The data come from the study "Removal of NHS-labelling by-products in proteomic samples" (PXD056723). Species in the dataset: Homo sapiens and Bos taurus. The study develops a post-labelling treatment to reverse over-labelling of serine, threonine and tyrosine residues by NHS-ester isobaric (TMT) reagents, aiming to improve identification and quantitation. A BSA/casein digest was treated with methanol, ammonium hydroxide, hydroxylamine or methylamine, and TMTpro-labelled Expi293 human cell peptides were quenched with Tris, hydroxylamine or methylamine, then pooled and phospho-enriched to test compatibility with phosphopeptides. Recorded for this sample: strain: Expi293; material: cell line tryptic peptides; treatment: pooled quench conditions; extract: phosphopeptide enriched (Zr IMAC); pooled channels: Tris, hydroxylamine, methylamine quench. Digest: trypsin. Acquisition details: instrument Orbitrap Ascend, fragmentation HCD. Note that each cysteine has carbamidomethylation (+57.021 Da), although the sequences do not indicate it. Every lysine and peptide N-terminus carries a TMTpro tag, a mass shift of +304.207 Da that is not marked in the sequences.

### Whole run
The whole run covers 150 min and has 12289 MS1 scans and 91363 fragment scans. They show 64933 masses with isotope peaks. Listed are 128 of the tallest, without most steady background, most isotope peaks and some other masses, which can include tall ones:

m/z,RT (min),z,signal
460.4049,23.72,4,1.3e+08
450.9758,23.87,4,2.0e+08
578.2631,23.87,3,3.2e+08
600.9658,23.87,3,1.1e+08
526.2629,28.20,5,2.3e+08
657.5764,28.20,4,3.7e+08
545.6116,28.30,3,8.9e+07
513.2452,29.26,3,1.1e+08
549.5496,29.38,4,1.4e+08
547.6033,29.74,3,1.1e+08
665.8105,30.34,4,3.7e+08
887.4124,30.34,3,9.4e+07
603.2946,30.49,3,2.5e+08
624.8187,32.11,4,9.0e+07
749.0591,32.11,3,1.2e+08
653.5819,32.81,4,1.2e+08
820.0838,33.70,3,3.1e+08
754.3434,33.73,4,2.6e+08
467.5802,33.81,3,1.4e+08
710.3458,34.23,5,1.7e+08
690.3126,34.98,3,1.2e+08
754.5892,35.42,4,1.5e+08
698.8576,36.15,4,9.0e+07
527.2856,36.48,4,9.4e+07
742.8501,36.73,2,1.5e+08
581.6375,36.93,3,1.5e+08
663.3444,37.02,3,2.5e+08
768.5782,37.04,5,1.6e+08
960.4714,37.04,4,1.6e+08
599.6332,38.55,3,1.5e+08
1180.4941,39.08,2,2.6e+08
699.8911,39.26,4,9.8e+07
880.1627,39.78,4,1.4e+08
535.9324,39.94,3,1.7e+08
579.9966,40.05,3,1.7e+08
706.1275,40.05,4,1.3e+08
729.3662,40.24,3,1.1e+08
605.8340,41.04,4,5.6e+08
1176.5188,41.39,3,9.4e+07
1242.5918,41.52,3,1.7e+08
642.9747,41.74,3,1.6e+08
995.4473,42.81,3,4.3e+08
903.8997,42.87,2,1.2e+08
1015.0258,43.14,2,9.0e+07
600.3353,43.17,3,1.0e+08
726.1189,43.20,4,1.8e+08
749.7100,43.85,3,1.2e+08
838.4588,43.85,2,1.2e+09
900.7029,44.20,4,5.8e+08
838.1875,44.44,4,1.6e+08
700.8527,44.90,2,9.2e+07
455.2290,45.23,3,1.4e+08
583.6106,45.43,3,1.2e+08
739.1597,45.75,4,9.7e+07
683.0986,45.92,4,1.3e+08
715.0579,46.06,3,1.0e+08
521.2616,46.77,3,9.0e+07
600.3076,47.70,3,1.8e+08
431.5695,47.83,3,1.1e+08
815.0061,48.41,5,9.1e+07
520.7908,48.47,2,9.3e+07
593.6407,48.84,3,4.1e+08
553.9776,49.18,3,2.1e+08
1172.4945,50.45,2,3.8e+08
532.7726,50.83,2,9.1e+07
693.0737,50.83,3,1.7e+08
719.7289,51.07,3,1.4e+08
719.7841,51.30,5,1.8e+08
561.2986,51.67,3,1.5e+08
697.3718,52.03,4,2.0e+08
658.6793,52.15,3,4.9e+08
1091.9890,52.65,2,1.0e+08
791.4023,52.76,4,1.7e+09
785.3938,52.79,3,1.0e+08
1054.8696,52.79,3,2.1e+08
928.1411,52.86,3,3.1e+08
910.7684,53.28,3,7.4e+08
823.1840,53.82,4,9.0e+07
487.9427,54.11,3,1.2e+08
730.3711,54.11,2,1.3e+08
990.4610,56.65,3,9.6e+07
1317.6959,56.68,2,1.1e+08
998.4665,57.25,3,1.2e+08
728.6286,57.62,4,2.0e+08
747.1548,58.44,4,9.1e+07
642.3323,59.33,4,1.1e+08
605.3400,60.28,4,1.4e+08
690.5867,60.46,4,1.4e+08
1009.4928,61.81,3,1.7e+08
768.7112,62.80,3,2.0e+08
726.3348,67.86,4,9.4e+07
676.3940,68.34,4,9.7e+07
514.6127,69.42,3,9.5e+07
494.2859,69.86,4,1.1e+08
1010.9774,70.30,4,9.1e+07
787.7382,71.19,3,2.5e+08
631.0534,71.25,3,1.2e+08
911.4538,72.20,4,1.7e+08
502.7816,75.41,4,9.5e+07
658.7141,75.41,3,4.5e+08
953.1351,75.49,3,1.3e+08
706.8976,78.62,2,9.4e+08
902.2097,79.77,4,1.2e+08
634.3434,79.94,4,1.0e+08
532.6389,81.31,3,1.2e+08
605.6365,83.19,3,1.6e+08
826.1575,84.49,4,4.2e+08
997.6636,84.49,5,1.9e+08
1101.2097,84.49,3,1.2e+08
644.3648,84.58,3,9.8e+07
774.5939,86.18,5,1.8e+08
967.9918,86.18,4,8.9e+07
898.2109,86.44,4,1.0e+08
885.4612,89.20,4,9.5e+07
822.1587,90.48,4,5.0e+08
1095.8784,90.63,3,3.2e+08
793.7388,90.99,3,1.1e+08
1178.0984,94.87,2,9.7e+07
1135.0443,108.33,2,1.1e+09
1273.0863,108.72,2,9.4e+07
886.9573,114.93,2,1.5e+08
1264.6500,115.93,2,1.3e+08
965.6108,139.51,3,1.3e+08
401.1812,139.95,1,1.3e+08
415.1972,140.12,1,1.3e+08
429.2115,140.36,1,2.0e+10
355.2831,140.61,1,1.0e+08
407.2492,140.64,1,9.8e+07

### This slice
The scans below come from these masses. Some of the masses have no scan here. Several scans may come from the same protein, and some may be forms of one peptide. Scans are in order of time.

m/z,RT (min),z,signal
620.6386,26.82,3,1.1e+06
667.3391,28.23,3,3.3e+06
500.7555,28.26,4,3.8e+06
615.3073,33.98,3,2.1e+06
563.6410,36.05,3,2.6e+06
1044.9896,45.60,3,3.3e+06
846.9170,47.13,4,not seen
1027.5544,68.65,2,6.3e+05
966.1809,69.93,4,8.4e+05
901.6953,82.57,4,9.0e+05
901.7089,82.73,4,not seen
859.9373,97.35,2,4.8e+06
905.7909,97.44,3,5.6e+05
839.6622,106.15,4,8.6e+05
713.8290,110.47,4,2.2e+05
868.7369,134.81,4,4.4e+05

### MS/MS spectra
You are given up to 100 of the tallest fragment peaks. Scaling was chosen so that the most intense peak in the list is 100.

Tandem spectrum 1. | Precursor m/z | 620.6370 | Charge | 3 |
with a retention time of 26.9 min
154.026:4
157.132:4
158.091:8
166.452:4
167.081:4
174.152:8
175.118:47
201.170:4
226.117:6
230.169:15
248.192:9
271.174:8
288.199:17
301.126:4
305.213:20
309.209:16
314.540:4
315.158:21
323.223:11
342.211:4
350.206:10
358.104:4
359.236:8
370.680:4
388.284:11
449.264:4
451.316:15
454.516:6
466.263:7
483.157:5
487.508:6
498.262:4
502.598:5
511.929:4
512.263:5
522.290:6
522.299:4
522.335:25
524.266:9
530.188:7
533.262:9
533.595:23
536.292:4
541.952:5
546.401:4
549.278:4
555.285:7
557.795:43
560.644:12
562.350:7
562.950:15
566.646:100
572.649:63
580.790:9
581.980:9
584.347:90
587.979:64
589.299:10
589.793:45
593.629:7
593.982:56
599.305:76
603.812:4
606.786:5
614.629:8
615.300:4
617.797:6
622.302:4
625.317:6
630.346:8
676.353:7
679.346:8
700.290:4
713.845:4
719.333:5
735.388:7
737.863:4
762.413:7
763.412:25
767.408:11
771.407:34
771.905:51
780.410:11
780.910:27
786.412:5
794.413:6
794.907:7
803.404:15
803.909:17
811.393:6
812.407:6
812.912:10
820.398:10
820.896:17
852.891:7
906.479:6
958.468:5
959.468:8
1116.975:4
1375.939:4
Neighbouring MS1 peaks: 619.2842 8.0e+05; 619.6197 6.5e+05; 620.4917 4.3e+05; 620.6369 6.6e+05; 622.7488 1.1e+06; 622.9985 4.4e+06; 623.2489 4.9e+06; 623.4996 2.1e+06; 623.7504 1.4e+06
Likeliest peptide: GSSM(+15.99)GVRNS(+79.97)PQALR
Certainty: high, 99%
From: Serine/threonine-protein kinase TAO1 (TAOK1, Q7L7X3)
Matched peaks: 158.091 -> y1-NH3, 175.118 -> y1, 271.174 -> y2-NH3, 288.199 -> y2, 305.213 -> whole tag, 342.211 -> y3-NH3, 359.236 -> y3, 449.264 -> b2, 498.262 -> b7++, 536.292 -> b3, 555.285 -> b8++, 584.347 -> y5, 587.979 -> precursor-H3PO4+++, 589.793 -> b9-H3PO4++, 599.305 -> precursor-CH4SO+++, 614.629 -> precursor-H2O+++, 676.353 -> b5-CH4SO, 737.863 -> b12-H3PO4++, 767.408 -> y7-H3PO4, 794.413 -> b13-H3PO4++, 794.907 -> b13-H3PO4++ 13C

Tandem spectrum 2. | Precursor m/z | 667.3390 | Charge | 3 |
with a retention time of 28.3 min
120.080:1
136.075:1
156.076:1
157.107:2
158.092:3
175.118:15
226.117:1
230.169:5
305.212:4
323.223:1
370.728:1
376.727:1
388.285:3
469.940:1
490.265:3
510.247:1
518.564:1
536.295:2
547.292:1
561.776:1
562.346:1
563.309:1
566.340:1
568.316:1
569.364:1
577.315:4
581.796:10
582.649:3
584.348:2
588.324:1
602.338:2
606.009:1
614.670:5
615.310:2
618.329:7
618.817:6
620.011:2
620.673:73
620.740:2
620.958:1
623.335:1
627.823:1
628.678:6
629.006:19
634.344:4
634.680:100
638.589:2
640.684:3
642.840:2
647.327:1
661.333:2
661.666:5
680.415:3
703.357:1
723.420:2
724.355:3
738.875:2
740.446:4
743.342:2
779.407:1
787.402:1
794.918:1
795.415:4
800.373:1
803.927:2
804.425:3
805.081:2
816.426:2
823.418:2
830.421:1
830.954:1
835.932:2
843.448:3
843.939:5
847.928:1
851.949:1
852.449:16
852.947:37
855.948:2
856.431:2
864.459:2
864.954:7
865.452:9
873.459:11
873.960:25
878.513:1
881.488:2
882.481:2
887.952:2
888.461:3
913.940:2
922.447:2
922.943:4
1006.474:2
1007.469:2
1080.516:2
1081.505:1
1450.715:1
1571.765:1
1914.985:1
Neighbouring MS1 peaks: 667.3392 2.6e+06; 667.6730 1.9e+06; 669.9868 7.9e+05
Likeliest peptide: GSSMGVRNS(+79.97)PQALRR
Certainty: high, 99%
From: Serine/threonine-protein kinase TAO1 (TAOK1, Q7L7X3)
Matched peaks: 157.107 -> y1-H2O, 158.092 -> y1-NH3, 175.118 -> y1, 305.212 -> whole tag, 370.728 -> y6++, 490.265 -> b7++, 536.295 -> b3, 547.292 -> b8++, 566.340 -> int(PQALR), 581.796 -> b9-H3PO4++, 634.680 -> precursor-H3PO4+++, 661.333 -> precursor-H2O+++, 661.666 -> precursor-NH3+++, 723.420 -> y6-NH3, 724.355 -> b5, 740.446 -> y6, 743.342 -> b11++, 823.418 -> b6, 864.459 -> b14-H3PO4++

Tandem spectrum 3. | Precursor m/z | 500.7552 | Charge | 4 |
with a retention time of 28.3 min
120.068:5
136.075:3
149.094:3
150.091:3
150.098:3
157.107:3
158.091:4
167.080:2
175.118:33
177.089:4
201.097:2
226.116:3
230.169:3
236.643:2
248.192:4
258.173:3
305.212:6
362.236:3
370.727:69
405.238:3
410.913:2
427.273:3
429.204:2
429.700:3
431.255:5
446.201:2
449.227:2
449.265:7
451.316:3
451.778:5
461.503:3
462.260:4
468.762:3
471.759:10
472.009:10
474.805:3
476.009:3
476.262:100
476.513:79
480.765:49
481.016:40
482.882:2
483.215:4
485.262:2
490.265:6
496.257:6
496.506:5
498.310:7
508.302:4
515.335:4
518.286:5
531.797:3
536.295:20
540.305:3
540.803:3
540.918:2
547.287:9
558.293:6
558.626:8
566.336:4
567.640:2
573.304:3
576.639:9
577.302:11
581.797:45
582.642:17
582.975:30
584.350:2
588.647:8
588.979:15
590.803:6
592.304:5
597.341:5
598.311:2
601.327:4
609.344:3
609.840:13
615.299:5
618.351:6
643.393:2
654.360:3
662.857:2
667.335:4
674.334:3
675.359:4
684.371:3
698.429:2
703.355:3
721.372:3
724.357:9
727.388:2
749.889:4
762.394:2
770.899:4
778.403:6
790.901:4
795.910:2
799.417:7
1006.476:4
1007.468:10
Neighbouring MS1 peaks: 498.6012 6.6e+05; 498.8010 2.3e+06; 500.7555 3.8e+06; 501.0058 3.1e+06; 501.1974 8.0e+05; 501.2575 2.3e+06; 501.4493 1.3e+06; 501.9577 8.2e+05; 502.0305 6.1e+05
The same neutral mass as scan 2, at another charge and at about the same time. Recurring here: scan 2's b3, b5, b7++, b8++, y1 and y6++.
Likeliest peptide: GSSMGVRNS(+79.97)PQALRR
Certainty: high, 99%
From: Serine/threonine-protein kinase TAO1 (TAOK1, Q7L7X3)
Matched peaks: 157.107 -> y1-H2O, 158.091 -> y1-NH3, 175.118 -> y1, 226.116 -> int(PQ), 258.173 -> y4++, 305.212 -> whole tag, 362.236 -> b1, 370.727 -> y6++, 405.238 -> y7-H3PO4++, 427.273 -> y3-NH3, 431.255 -> b2-H2O, 449.265 -> b2, 462.260 -> y8-H3PO4++, 476.262 -> precursor-H3PO4++++, 476.513 -> precursor-H3PO4++++ 13C, 490.265 -> b7++, 496.257 -> precursor-H2O++++, 496.506 -> precursor-H2O++++ 13C, 498.310 -> y4-NH3, 508.302 -> a3, 515.335 -> y4, 518.286 -> b3-H2O, 536.295 -> b3, 540.305 -> y9-H3PO4++, 540.803 -> y9-H3PO4++ 13C, 547.287 -> b8++, 566.336 -> int(PQALR), 581.797 -> b9-H3PO4++, 618.351 -> y11-H3PO4++, 643.393 -> y5, 667.335 -> b4, 724.357 -> b5, 727.388 -> y13-H3PO4++, 770.899 -> y14-H3PO4++

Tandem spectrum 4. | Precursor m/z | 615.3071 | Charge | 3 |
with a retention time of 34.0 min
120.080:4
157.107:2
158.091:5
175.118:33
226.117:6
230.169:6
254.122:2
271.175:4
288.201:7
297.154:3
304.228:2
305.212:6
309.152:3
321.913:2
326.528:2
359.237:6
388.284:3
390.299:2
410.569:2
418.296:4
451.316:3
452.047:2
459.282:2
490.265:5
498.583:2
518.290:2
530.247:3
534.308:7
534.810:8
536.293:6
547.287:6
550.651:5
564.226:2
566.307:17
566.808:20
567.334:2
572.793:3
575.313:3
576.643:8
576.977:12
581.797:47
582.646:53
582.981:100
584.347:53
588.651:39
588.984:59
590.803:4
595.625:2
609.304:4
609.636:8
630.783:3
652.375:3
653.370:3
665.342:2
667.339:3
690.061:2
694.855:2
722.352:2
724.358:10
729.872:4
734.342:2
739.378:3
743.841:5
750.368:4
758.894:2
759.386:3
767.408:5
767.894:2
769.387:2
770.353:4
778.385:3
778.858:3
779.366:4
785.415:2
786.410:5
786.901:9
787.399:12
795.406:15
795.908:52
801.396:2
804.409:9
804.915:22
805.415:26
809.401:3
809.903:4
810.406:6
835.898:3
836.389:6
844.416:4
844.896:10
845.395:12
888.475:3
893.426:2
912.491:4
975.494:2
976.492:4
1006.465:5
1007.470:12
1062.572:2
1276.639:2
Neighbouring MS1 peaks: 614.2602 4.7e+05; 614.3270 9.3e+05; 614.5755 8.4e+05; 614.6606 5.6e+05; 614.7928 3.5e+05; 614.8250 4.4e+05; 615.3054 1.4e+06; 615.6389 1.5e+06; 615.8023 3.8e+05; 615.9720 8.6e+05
Relative to scan 1, this peptide measures about 15.99 Da lighter. Shared peaks include that scan's b3, y1, y2, y3 and y5. Moved by the same mass, divided by the ion's charge: scan 1's b7++ to 490.265, b8++ to 547.287.
Likeliest peptide: GSSMGVRNS(+79.97)PQALR
Certainty: high, 99%
From: Serine/threonine-protein kinase TAO1 (TAOK1, Q7L7X3)
Matched peaks: 157.107 -> y1-H2O, 158.091 -> y1-NH3, 175.118 -> y1, 271.175 -> y2-NH3, 288.201 -> y2, 297.154 -> int(PQA), 305.212 -> whole tag, 359.237 -> y3, 490.265 -> b7++, 518.290 -> b3-H2O, 536.293 -> b3, 547.287 -> b8++, 581.797 -> b9-H3PO4++, 582.646 -> precursor-H3PO4+++, 582.981 -> precursor-H3PO4+++ 13C, 584.347 -> y5, 609.304 -> precursor-H2O+++, 609.636 -> precursor-NH3+++, 630.783 -> b9++, 653.370 -> y6-H3PO4, 667.339 -> b4, 724.358 -> b5, 729.872 -> b12-H3PO4++, 767.408 -> y7-H3PO4, 778.858 -> b12++, 779.366 -> b12++ 13C, 786.410 -> b13-H3PO4++, 805.415 -> b6-H2O

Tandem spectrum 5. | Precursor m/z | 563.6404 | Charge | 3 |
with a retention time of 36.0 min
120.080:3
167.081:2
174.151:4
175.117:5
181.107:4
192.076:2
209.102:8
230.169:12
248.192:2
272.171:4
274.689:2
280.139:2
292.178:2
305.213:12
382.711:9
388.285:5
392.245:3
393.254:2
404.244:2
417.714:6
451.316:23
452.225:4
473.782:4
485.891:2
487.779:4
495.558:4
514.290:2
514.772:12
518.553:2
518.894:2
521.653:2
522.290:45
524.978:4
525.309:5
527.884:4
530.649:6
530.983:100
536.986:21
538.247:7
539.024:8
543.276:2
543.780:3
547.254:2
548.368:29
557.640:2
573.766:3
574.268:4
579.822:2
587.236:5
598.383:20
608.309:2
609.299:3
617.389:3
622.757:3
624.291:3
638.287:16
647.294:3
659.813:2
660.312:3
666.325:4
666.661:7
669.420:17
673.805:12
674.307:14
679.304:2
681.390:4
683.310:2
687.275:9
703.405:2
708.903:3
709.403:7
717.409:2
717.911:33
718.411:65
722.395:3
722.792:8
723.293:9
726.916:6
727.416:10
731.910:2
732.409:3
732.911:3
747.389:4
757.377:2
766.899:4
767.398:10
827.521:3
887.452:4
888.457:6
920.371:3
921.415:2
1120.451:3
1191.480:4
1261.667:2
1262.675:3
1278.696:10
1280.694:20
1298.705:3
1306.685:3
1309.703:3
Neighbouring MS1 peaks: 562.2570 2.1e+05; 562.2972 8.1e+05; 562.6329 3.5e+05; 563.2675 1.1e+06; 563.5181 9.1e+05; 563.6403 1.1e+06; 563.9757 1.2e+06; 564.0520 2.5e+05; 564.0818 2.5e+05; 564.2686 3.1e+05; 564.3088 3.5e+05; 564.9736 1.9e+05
Likeliest peptide: SSERPLS(+79.97)PK
Certainty: high, 99%
From: Rho guanine nucleotide exchange factor 6 (ARHGEF6, Q15052)
Matched peaks: 274.689 -> y2++, 305.213 -> whole tag, 382.711 -> b4++, 392.245 -> b1, 451.316 -> y1, 487.779 -> b6++, 522.290 -> b7-H3PO4++, 530.983 -> precursor-H3PO4+++, 548.368 -> y2, 557.640 -> precursor-H2O+++, 608.309 -> b3, 617.389 -> y3-H3PO4, 747.389 -> b4-NH3, 827.521 -> y5-H3PO4

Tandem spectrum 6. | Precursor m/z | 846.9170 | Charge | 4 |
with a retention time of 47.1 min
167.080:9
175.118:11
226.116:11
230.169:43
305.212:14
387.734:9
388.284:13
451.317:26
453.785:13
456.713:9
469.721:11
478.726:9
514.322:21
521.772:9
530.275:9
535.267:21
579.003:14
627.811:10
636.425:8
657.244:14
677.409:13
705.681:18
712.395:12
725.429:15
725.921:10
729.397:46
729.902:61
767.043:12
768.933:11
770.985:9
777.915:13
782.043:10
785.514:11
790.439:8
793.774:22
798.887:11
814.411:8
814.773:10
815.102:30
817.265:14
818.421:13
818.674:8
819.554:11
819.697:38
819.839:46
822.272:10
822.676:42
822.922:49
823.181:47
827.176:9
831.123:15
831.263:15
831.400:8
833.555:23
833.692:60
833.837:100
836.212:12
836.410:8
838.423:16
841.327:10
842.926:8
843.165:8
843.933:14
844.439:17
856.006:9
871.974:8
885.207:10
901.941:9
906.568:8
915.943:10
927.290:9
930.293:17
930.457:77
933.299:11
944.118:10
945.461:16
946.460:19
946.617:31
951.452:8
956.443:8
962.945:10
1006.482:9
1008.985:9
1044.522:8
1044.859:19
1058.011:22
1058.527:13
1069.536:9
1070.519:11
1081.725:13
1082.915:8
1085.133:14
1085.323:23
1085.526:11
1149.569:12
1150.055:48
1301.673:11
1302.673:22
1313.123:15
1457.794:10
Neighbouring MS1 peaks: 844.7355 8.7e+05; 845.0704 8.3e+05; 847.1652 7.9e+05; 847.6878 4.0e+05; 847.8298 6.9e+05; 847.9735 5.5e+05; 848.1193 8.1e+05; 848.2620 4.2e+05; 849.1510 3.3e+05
Likeliest peptide: RGS(+79.97)TTSIPSPQSDGGDPNQPDDRLAK
Certainty: very low, 30%
Other candidates: RGSTTS(+79.97)IPSPQSDGGDPNQPDDRLAK [very low, 25%]; RGST(+79.97)TSIPSPQSDGGDPNQPDDRLAK [very low, 20%]; RGSTT(+79.97)SIPSPQSDGGDPNQPDDRLAK [very low, 10%]
The doubt is over which residue is modified.
From: Nucleotidyltransferase MB21D2 (MB21D2, Q8IYB1)
Matched peaks for the leading candidate: 305.212 -> whole tag, 451.317 -> y1, 453.785 -> y5++, 478.726 -> b6-H2O++, 535.267 -> b7-H2O++, 729.397 -> y10++, 729.902 -> y10++ 13C, 777.915 -> y11-H2O++, 843.933 -> y13++, 844.439 -> y13++ 13C, 906.568 -> y5, 956.443 -> y24+++, 1008.985 -> y16++, 1069.536 -> b7-H2O, 1070.519 -> b7-NH3, 1149.569 -> y19++, 1457.794 -> y10

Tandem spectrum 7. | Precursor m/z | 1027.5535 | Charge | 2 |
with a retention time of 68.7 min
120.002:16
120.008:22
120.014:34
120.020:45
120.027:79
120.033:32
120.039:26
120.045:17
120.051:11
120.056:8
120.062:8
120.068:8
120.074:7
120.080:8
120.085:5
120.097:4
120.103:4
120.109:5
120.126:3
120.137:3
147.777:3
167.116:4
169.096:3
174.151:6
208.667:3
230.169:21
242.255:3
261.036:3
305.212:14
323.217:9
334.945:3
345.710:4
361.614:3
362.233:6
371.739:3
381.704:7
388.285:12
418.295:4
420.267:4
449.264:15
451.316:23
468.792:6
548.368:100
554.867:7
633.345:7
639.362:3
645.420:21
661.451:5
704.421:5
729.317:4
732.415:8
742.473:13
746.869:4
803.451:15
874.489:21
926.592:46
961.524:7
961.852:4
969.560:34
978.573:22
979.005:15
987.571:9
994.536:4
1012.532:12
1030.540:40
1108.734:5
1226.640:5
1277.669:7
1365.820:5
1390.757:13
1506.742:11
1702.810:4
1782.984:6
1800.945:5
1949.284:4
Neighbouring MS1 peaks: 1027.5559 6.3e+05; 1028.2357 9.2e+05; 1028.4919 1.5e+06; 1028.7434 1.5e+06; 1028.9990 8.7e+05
Likeliest peptide: GSPSVAASS(+79.97)PPAIPK
Certainty: high, 98%
From: Zinc finger protein 592 (ZNF592, Q92610)
Matched peaks: 305.212 -> whole tag, 362.233 -> b1, 449.264 -> b2, 451.316 -> y1, 548.368 -> y2, 633.345 -> b4, 661.451 -> y3, 704.421 -> a5, 732.415 -> b5, 803.451 -> b6, 874.489 -> b7, 926.592 -> y6, 961.524 -> b8, 978.573 -> precursor-H3PO4++, 1030.540 -> b9-H3PO4, 1506.742 -> b13

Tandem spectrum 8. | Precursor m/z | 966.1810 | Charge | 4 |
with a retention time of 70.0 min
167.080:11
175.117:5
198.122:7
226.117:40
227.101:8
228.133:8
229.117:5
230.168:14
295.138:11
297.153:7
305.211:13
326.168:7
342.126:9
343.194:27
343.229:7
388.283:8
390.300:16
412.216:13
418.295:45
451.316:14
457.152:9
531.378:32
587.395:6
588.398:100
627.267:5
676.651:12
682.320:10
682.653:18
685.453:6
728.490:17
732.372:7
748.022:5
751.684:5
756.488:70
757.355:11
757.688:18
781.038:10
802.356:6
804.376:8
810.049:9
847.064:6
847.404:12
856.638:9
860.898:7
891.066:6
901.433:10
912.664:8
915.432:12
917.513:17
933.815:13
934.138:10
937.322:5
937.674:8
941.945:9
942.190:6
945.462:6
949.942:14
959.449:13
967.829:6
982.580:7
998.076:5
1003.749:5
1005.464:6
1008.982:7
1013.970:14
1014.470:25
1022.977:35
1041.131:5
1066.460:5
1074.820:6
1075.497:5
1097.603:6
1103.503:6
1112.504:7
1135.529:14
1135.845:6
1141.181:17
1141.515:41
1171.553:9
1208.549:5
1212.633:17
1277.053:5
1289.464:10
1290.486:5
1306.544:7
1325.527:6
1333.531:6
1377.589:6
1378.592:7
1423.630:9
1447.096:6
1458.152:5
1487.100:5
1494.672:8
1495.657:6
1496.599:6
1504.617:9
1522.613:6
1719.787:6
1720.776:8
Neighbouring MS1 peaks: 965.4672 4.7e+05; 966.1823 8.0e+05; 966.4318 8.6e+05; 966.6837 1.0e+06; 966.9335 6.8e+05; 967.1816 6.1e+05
Likeliest peptide: LLGPAPEDDGGHNDHSQPQASQDQDSHTLS(+79.97)PQV
Certainty: fairly high, 85%
Other candidates: LLGPAPEDDGGHNDHSQPQASQDQDS(+79.97)HTLSPQV [very low, 10%]
The doubt is over which residue is modified.
From: Zinc finger protein 592 (ZNF592, Q92610)
Matched peaks for the leading candidate: 198.122 -> int(QP-CO), 226.117 -> int(QP), 227.101 -> int(PE), 228.133 -> y2-H2O, 229.117 -> y2-NH3, 297.153 -> int(PQA), 305.211 -> whole tag, 326.168 -> y3-NH3, 342.126 -> int(PED), 343.194 -> y3, 390.300 -> a1, 412.216 -> y4-H3PO4, 418.295 -> b1, 457.152 -> int(PEDD), 531.378 -> b2, 588.398 -> b3, 627.267 -> int(PQASQD), 682.320 -> b17+++, 682.653 -> b17+++ 13C, 685.453 -> b4, 728.490 -> a5, 732.372 -> b12++, 756.488 -> b5, 757.355 -> b19+++, 757.688 -> b19+++ 13C, 781.038 -> b20+++, 810.049 -> b21+++, 891.066 -> b23+++, 915.432 -> b15++, 949.942 -> b16-H2O++, 982.580 -> b7, 1013.970 -> b17-H2O++, 1014.470 -> b17-NH3++, 1022.977 -> b17++, 1097.603 -> b8, 1135.529 -> b19++, 1208.549 -> y11-H3PO4, 1212.633 -> b9, 1325.527 -> y24++, 1423.630 -> y13-H3PO4, 1494.672 -> y14-H3PO4, 1504.617 -> y28-H3PO4++, 1719.787 -> y16-H3PO4, 1720.776 -> y16-H3PO4 13C

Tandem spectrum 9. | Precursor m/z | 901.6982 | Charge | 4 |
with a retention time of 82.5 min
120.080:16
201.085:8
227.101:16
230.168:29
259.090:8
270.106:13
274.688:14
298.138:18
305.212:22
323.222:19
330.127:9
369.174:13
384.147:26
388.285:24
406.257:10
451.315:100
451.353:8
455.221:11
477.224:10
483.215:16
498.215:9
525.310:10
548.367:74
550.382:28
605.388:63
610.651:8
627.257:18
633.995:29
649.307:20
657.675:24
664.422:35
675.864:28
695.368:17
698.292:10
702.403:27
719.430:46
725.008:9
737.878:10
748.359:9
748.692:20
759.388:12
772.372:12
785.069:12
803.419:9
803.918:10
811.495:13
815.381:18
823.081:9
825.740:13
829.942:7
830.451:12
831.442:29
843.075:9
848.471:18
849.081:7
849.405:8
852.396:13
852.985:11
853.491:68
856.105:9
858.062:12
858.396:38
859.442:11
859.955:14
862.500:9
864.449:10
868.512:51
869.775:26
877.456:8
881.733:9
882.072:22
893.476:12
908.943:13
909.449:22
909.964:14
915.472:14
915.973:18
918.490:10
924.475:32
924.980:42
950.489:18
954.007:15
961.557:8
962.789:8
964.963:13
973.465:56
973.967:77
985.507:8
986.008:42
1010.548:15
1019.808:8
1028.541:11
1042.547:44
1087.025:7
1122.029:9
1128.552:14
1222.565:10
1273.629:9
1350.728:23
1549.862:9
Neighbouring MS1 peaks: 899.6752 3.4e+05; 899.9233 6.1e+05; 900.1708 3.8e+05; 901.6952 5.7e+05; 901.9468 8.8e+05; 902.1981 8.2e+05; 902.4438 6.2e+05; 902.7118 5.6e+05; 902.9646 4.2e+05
Likeliest peptide: THTDS(+79.97)SEKELEPEAAEEALENGPK
Certainty: medium, 65%
Other candidates: THTDSS(+79.97)EKELEPEAAEEALENGPK [very low, 30%]
The doubt is over which residue is modified.
From: Golgi resident protein GCP60 (ACBD3, Q9H3P7)
Matched peaks for the leading candidate: 274.688 -> y2++, 298.138 -> int(PEA), 305.212 -> whole tag, 330.127 -> int(AEE), 369.174 -> int(PEAA), 406.257 -> b1, 451.315 -> y1, 498.215 -> int(PEAAE), 525.310 -> b2-H2O, 548.367 -> y2, 605.388 -> y3, 627.257 -> int(PEAAEE), 649.307 -> b11+++, 702.403 -> y4-NH3, 719.430 -> y4, 748.359 -> b14+++, 748.692 -> b14+++ 13C, 759.388 -> b4, 803.419 -> b9-H3PO4++, 803.918 -> b9-H3PO4++ 13C, 830.451 -> y5-H2O, 831.442 -> y5-NH3, 848.471 -> y5, 852.396 -> b9++, 858.062 -> b17+++, 859.955 -> b10-H3PO4++, 864.449 -> y18+++, 881.733 -> b18+++, 882.072 -> b18+++ 13C, 908.943 -> b10++, 909.449 -> b10++ 13C, 924.475 -> b11-H3PO4++, 924.980 -> b11-H3PO4++ 13C, 961.557 -> y6, 973.465 -> b11++, 973.967 -> b11++ 13C, 1122.029 -> b14++

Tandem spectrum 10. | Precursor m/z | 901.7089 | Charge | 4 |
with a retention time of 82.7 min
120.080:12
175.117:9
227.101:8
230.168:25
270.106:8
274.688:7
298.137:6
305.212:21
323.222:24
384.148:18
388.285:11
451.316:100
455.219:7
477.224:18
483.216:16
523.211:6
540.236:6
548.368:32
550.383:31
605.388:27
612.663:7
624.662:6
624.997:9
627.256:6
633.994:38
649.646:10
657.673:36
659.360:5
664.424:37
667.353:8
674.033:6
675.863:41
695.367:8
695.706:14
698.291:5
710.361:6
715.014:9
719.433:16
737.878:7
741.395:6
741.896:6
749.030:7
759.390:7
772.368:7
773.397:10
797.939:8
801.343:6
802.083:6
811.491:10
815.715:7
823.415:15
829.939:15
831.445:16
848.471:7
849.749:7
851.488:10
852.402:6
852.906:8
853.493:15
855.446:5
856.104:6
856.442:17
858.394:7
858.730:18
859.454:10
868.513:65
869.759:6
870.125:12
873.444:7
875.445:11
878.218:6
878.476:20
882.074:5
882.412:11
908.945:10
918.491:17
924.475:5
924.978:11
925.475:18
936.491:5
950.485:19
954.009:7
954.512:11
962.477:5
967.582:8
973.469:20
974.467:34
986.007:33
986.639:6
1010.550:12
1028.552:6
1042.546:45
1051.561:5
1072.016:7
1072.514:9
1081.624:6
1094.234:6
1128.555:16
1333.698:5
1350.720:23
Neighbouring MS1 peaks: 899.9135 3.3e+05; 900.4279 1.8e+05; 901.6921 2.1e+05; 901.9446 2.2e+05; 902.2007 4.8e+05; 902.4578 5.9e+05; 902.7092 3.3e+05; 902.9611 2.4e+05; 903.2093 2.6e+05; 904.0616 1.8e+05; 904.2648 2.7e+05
Likeliest peptide: THTDS(+79.97)SEKELEPEAAEEALENGPK
Certainty: low, 50%
Other candidates: THTDSS(+79.97)EKELEPEAAEEALENGPK [very low, 30%]
The doubt is over which residue is modified.
From: Golgi resident protein GCP60 (ACBD3, Q9H3P7), if the peptide is right
Matched peaks for the leading candidate: 274.688 -> y2++, 305.212 -> whole tag, 451.316 -> y1, 548.368 -> y2, 605.388 -> y3, 719.433 -> y4, 759.390 -> b4, 831.445 -> y5-NH3, 848.471 -> y5, 852.402 -> b9++, 852.906 -> b9++ 13C, 908.945 -> b10++, 924.475 -> b11-H3PO4++, 924.978 -> b11-H3PO4++ 13C, 925.475 -> b11-H3PO4++ 13C2, 973.469 -> b11++

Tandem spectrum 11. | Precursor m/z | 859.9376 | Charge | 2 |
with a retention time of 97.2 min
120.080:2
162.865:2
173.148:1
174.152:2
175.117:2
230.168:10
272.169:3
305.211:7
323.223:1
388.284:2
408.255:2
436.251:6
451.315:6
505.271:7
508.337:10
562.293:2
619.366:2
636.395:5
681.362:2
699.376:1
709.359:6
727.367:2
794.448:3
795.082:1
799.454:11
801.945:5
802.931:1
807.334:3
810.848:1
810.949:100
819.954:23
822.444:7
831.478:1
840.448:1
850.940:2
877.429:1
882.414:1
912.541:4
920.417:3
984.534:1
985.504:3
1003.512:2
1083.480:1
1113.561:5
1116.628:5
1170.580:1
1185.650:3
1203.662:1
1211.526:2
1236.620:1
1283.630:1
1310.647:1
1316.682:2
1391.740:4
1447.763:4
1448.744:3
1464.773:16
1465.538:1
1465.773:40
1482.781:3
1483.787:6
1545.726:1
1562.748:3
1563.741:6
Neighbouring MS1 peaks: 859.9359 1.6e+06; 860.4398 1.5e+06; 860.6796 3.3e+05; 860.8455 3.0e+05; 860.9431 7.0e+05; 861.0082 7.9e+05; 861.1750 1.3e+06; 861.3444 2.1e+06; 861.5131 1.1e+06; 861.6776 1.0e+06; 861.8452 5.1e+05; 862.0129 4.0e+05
Likeliest peptide: MS(+79.97)GFIYQGK
Certainty: high, 99%
From: Rho guanine nucleotide exchange factor 6 (ARHGEF6, Q15052) (or a close relative)
Matched peaks: 120.080 -> Imm-F, 305.211 -> whole tag, 408.255 -> a1, 436.251 -> b1, 451.315 -> y1, 505.271 -> b2-H3PO4, 508.337 -> y2, 562.293 -> b3-H3PO4, 619.366 -> y3-NH3, 636.395 -> y3, 709.359 -> b4-H3PO4, 799.454 -> y4, 807.334 -> b4, 810.949 -> precursor-H3PO4++, 822.444 -> b5-H3PO4, 850.940 -> precursor-H2O++, 912.541 -> y5, 920.417 -> b5, 985.504 -> b6-H3PO4, 1083.480 -> b6, 1113.561 -> b7-H3PO4, 1116.628 -> y7, 1170.580 -> b8-H3PO4, 1185.650 -> y8-H3PO4, 1211.526 -> b7, 1283.630 -> y8

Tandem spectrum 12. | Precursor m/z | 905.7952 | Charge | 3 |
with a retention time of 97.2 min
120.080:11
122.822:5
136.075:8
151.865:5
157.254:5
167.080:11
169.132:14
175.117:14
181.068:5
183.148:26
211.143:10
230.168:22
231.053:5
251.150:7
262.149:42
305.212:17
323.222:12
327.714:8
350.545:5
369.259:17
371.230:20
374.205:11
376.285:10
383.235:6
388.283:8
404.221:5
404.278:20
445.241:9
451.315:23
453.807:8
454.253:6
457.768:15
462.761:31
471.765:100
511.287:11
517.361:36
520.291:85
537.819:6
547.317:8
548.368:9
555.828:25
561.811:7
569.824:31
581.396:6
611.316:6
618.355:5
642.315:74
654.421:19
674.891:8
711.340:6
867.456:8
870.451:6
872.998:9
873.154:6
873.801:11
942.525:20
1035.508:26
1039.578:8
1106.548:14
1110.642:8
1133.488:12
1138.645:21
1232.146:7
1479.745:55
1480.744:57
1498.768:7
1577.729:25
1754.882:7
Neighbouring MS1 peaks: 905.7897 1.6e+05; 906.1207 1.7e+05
Likeliest peptide: VLHSSNPVPLYAPNLS(+79.97)PPADSR
Certainty: high, 99%
From: Zinc finger protein 592 (ZNF592, Q92610)
Matched peaks: 136.075 -> Imm-Y, 175.117 -> y1, 183.148 -> int(PL-CO), 211.143 -> int(PL), 251.150 -> int(LH), 262.149 -> y2, 305.212 -> whole tag, 327.714 -> b3++, 371.230 -> b4++, 374.205 -> int(PLY), 376.285 -> a1, 404.278 -> b1, 445.241 -> int(PLYA), 462.761 -> b6-H2O++, 471.765 -> b6++, 511.287 -> b7-H2O++, 517.361 -> b2, 520.291 -> b7++, 569.824 -> b8++, 618.355 -> b9++, 642.315 -> y6, 654.421 -> b3, 674.891 -> b10++, 711.340 -> y7-H3PO4, 942.525 -> b6, 1035.508 -> y10-H3PO4, 1039.578 -> b7, 1106.548 -> y11-H3PO4, 1110.642 -> a8, 1133.488 -> y10, 1138.645 -> b8, 1479.745 -> y14-H3PO4, 1480.744 -> y14-H3PO4 13C, 1577.729 -> y14

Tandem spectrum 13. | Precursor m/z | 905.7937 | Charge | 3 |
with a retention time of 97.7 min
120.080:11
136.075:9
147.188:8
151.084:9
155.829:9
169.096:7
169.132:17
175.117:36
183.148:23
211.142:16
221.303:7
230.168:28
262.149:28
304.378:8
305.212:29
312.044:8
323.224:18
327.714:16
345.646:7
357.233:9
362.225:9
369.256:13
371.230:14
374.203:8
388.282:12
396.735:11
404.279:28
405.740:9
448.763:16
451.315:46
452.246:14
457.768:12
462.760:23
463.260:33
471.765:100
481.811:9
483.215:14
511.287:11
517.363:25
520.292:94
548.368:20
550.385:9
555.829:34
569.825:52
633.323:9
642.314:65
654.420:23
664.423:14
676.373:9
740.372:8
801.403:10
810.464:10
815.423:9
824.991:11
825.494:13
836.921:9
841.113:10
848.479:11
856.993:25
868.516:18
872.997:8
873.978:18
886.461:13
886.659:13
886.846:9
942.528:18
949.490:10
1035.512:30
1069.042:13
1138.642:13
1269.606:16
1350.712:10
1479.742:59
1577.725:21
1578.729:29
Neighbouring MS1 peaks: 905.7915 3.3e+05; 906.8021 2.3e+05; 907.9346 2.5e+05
The same precursor as scan 12 and at about the same time. The peaks in common include that scan's b6++, b7++, b8, b8++, y1, y2, y6 and y14.
Likeliest peptide: VLHSSNPVPLYAPNLS(+79.97)PPADSR
Certainty: high, 99%
From: Zinc finger protein 592 (ZNF592, Q92610)
Matched peaks: 136.075 -> Imm-Y, 169.096 -> int(AP), 175.117 -> y1, 183.148 -> int(PL-CO), 211.142 -> int(PL), 262.149 -> y2, 305.212 -> whole tag, 327.714 -> b3++, 362.225 -> b4-H2O++, 371.230 -> b4++, 374.203 -> int(PLY), 404.279 -> b1, 405.740 -> b5-H2O++, 462.760 -> b6-H2O++, 471.765 -> b6++, 511.287 -> b7-H2O++, 517.363 -> b2, 520.292 -> b7++, 569.825 -> b8++, 642.314 -> y6, 654.420 -> b3, 740.372 -> y14-H3PO4++, 810.464 -> b5-H2O, 942.528 -> b6, 1035.512 -> y10-H3PO4, 1138.642 -> b8, 1269.606 -> y12-H3PO4, 1479.742 -> y14-H3PO4, 1577.725 -> y14, 1578.729 -> y14 13C

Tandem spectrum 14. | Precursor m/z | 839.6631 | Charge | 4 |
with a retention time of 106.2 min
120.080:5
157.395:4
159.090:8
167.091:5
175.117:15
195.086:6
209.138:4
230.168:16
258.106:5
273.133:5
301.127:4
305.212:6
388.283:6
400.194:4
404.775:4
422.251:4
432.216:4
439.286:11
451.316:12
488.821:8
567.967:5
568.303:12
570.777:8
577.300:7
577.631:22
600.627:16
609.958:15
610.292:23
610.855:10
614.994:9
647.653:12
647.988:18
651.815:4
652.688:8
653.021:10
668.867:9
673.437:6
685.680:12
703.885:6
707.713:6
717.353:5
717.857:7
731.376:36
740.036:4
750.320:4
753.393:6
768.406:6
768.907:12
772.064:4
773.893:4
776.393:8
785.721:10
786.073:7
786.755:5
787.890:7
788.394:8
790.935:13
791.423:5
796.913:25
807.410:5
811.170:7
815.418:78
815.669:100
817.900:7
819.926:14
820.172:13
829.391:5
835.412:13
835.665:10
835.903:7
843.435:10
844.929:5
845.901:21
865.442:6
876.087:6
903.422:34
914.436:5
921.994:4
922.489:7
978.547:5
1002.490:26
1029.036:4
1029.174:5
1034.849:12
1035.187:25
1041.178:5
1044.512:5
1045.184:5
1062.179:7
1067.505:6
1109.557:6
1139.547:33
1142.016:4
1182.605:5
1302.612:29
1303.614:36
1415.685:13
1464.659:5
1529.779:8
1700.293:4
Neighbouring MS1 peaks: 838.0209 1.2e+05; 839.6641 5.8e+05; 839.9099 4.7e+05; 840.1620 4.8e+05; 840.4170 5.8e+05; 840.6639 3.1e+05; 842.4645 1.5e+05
Likeliest peptide: AKS(+79.97)VEDDAEGHLIYHVGDWLQER
Certainty: high, 99%
From: Dual specificity protein kinase CLK2 (CLK2, P49760)
Matched peaks: 159.090 -> Imm-W, 175.117 -> y1, 258.106 -> int(AEG), 305.212 -> whole tag, 400.194 -> int(YHV), 404.775 -> b2++, 432.216 -> y3, 439.286 -> b3-H3PO4++, 488.821 -> b4-H3PO4++, 609.958 -> b11+++, 610.292 -> b11+++ 13C, 610.855 -> b6-H3PO4++, 647.653 -> b12+++, 647.988 -> b12+++ 13C, 651.815 -> y10++, 703.885 -> b8-H3PO4++, 717.353 -> b7++, 717.857 -> b7++ 13C, 731.376 -> y5, 768.406 -> b9-H3PO4++, 796.913 -> b10-H3PO4++, 835.412 -> precursor-NH3++++, 835.665 -> precursor-NH3++++ 13C, 845.901 -> b10++, 865.442 -> b11-H3PO4++, 903.422 -> y7, 914.436 -> b11++, 921.994 -> b12-H3PO4++, 922.489 -> b12-H3PO4++ 13C, 1002.490 -> y8, 1139.547 -> y9, 1302.612 -> y10, 1303.614 -> y10 13C, 1415.685 -> y11

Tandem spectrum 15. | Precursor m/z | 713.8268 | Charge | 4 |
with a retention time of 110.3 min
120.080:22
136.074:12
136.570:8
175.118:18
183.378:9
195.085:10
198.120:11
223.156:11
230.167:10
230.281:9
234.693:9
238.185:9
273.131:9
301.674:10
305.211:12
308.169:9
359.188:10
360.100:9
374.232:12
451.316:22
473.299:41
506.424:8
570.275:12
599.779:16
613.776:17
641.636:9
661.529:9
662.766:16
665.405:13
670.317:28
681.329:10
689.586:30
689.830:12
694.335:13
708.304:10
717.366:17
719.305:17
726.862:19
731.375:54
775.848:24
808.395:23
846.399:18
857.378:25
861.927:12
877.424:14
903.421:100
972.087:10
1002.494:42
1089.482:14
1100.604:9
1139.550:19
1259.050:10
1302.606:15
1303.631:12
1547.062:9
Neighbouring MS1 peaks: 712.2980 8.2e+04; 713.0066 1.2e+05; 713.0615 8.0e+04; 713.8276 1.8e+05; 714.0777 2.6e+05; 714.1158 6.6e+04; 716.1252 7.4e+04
Against scan 14, the neutral mass is about 503.35 Da lighter. Shared peaks include that scan's y1, y5, y7, y8, y9 and y10. Moved by the same mass, divided by the ion's charge: that scan's b11++ to 662.766 (b9++ here).
Likeliest peptide: S(+79.97)VEDDAEGHLIYHVGDWLQER
Certainty: high, 99%
From: Dual specificity protein kinase CLK2 (CLK2, P49760)
Matched peaks: 136.074 -> Imm-Y, 175.118 -> y1, 195.085 -> int(GH), 305.211 -> whole tag, 308.169 -> int(GHL), 360.100 -> int(EDD), 473.299 -> b2-H3PO4, 570.275 -> y9++, 613.776 -> b9-H3PO4++, 662.766 -> b9++, 670.317 -> b10-H3PO4++, 717.366 -> b4-H3PO4, 719.305 -> b10++, 726.862 -> b11-H3PO4++, 731.375 -> y5, 775.848 -> b11++, 808.395 -> b12-H3PO4++, 846.399 -> y6, 857.378 -> b12++, 861.927 -> y14++, 903.421 -> y7, 1002.494 -> y8, 1089.482 -> b8-H3PO4, 1139.550 -> y9, 1302.606 -> y10

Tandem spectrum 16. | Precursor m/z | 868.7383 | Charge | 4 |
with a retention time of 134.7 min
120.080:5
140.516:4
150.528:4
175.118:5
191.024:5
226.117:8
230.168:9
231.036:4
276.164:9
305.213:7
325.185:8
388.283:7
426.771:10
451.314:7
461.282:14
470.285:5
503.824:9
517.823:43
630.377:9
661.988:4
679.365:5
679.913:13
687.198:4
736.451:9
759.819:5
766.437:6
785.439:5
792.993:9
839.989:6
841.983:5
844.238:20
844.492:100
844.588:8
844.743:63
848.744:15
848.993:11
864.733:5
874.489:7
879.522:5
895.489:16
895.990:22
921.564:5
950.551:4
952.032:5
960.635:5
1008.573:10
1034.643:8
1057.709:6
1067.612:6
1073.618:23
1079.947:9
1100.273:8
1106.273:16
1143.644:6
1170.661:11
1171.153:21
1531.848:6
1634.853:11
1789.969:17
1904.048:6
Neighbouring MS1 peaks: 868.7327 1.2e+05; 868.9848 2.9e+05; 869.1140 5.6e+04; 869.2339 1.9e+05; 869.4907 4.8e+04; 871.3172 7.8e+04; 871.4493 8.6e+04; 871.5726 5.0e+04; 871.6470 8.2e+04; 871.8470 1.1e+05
Likeliest peptide: KDS(+79.97)IPQVLLPEEEKLIIEETR
Certainty: fairly high, 90%
From: Rho guanine nucleotide exchange factor 6 (ARHGEF6, Q15052)
Matched peaks: 175.118 -> y1, 276.164 -> y2, 305.213 -> whole tag, 325.185 -> int(PQV), 426.771 -> b2++, 461.282 -> b3-H3PO4++, 517.823 -> b4-H3PO4++, 630.377 -> b6-H3PO4++, 679.365 -> b6++, 679.913 -> b7-H3PO4++, 736.451 -> b8-H3PO4++, 785.439 -> b8++, 792.993 -> b9-H3PO4++, 841.983 -> b9++, 844.238 -> precursor-H3PO4++++, 895.489 -> y12++, 895.990 -> y12++ 13C, 921.564 -> b3-H3PO4, 952.032 -> y13++, 1008.573 -> y14++, 1034.643 -> b4-H3PO4, 1170.661 -> y17++, 1171.153 -> y17++ 13C, 1789.969 -> y12

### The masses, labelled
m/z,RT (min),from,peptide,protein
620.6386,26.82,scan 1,GSSM(+15.99)GVRNS(+79.97)PQALR,TAOK1
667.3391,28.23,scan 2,GSSMGVRNS(+79.97)PQALRR,TAOK1
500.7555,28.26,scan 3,GSSMGVRNS(+79.97)PQALRR,TAOK1
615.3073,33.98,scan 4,GSSMGVRNS(+79.97)PQALR,TAOK1
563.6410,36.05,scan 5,SSERPLS(+79.97)PK,ARHGEF6
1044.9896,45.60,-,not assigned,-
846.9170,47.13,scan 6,RGS(+79.97)TTSIPSPQSDGGDPNQPDDRLAK (site uncertain),MB21D2
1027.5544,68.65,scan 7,GSPSVAASS(+79.97)PPAIPK,ZNF592
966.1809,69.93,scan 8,LLGPAPEDDGGHNDHSQPQASQDQDSHTLS(+79.97)PQV (site uncertain),ZNF592
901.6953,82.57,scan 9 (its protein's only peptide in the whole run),THTDS(+79.97)SEKELEPEAAEEALENGPK (site uncertain),ACBD3 (rests on one peptide)
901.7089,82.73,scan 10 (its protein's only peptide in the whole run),THTDS(+79.97)SEKELEPEAAEEALENGPK (uncertain),"ACBD3, if the peptide is right (rests on one peptide)"
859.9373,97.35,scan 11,MS(+79.97)GFIYQGK,ARHGEF6 (or a close relative)
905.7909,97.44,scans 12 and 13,VLHSSNPVPLYAPNLS(+79.97)PPADSR,ZNF592
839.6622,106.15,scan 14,AKS(+79.97)VEDDAEGHLIYHVGDWLQER,CLK2
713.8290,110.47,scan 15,S(+79.97)VEDDAEGHLIYHVGDWLQER,CLK2
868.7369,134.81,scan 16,KDS(+79.97)IPQVLLPEEEKLIIEETR,ARHGEF6

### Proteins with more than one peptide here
- Scans 1, 2, 3 and 4: 2 peptides of Serine/threonine-protein kinase TAO1 (TAOK1, Q7L7X3). These scans cover residues 957-971 of its 1001 residues.
- Scans 5, 11 and 16: 3 peptides of Rho guanine nucleotide exchange factor 6 (ARHGEF6, Q15052). These scans cover residues 219-227, 487-495 and 682-702 of its 776 residues. 1 of the peptides could also come from a close relative.
- Scans 7, 8, 12 and 13: 3 peptides of Zinc finger protein 592 (ZNF592, Q92610). These scans cover residues 360-374, 558-579 and 1235-1267 of its 1267 residues.
- Scans 14 and 15: 2 peptides of Dual specificity protein kinase CLK2 (CLK2, P49760). These scans cover residues 140-162 of its 499 residues.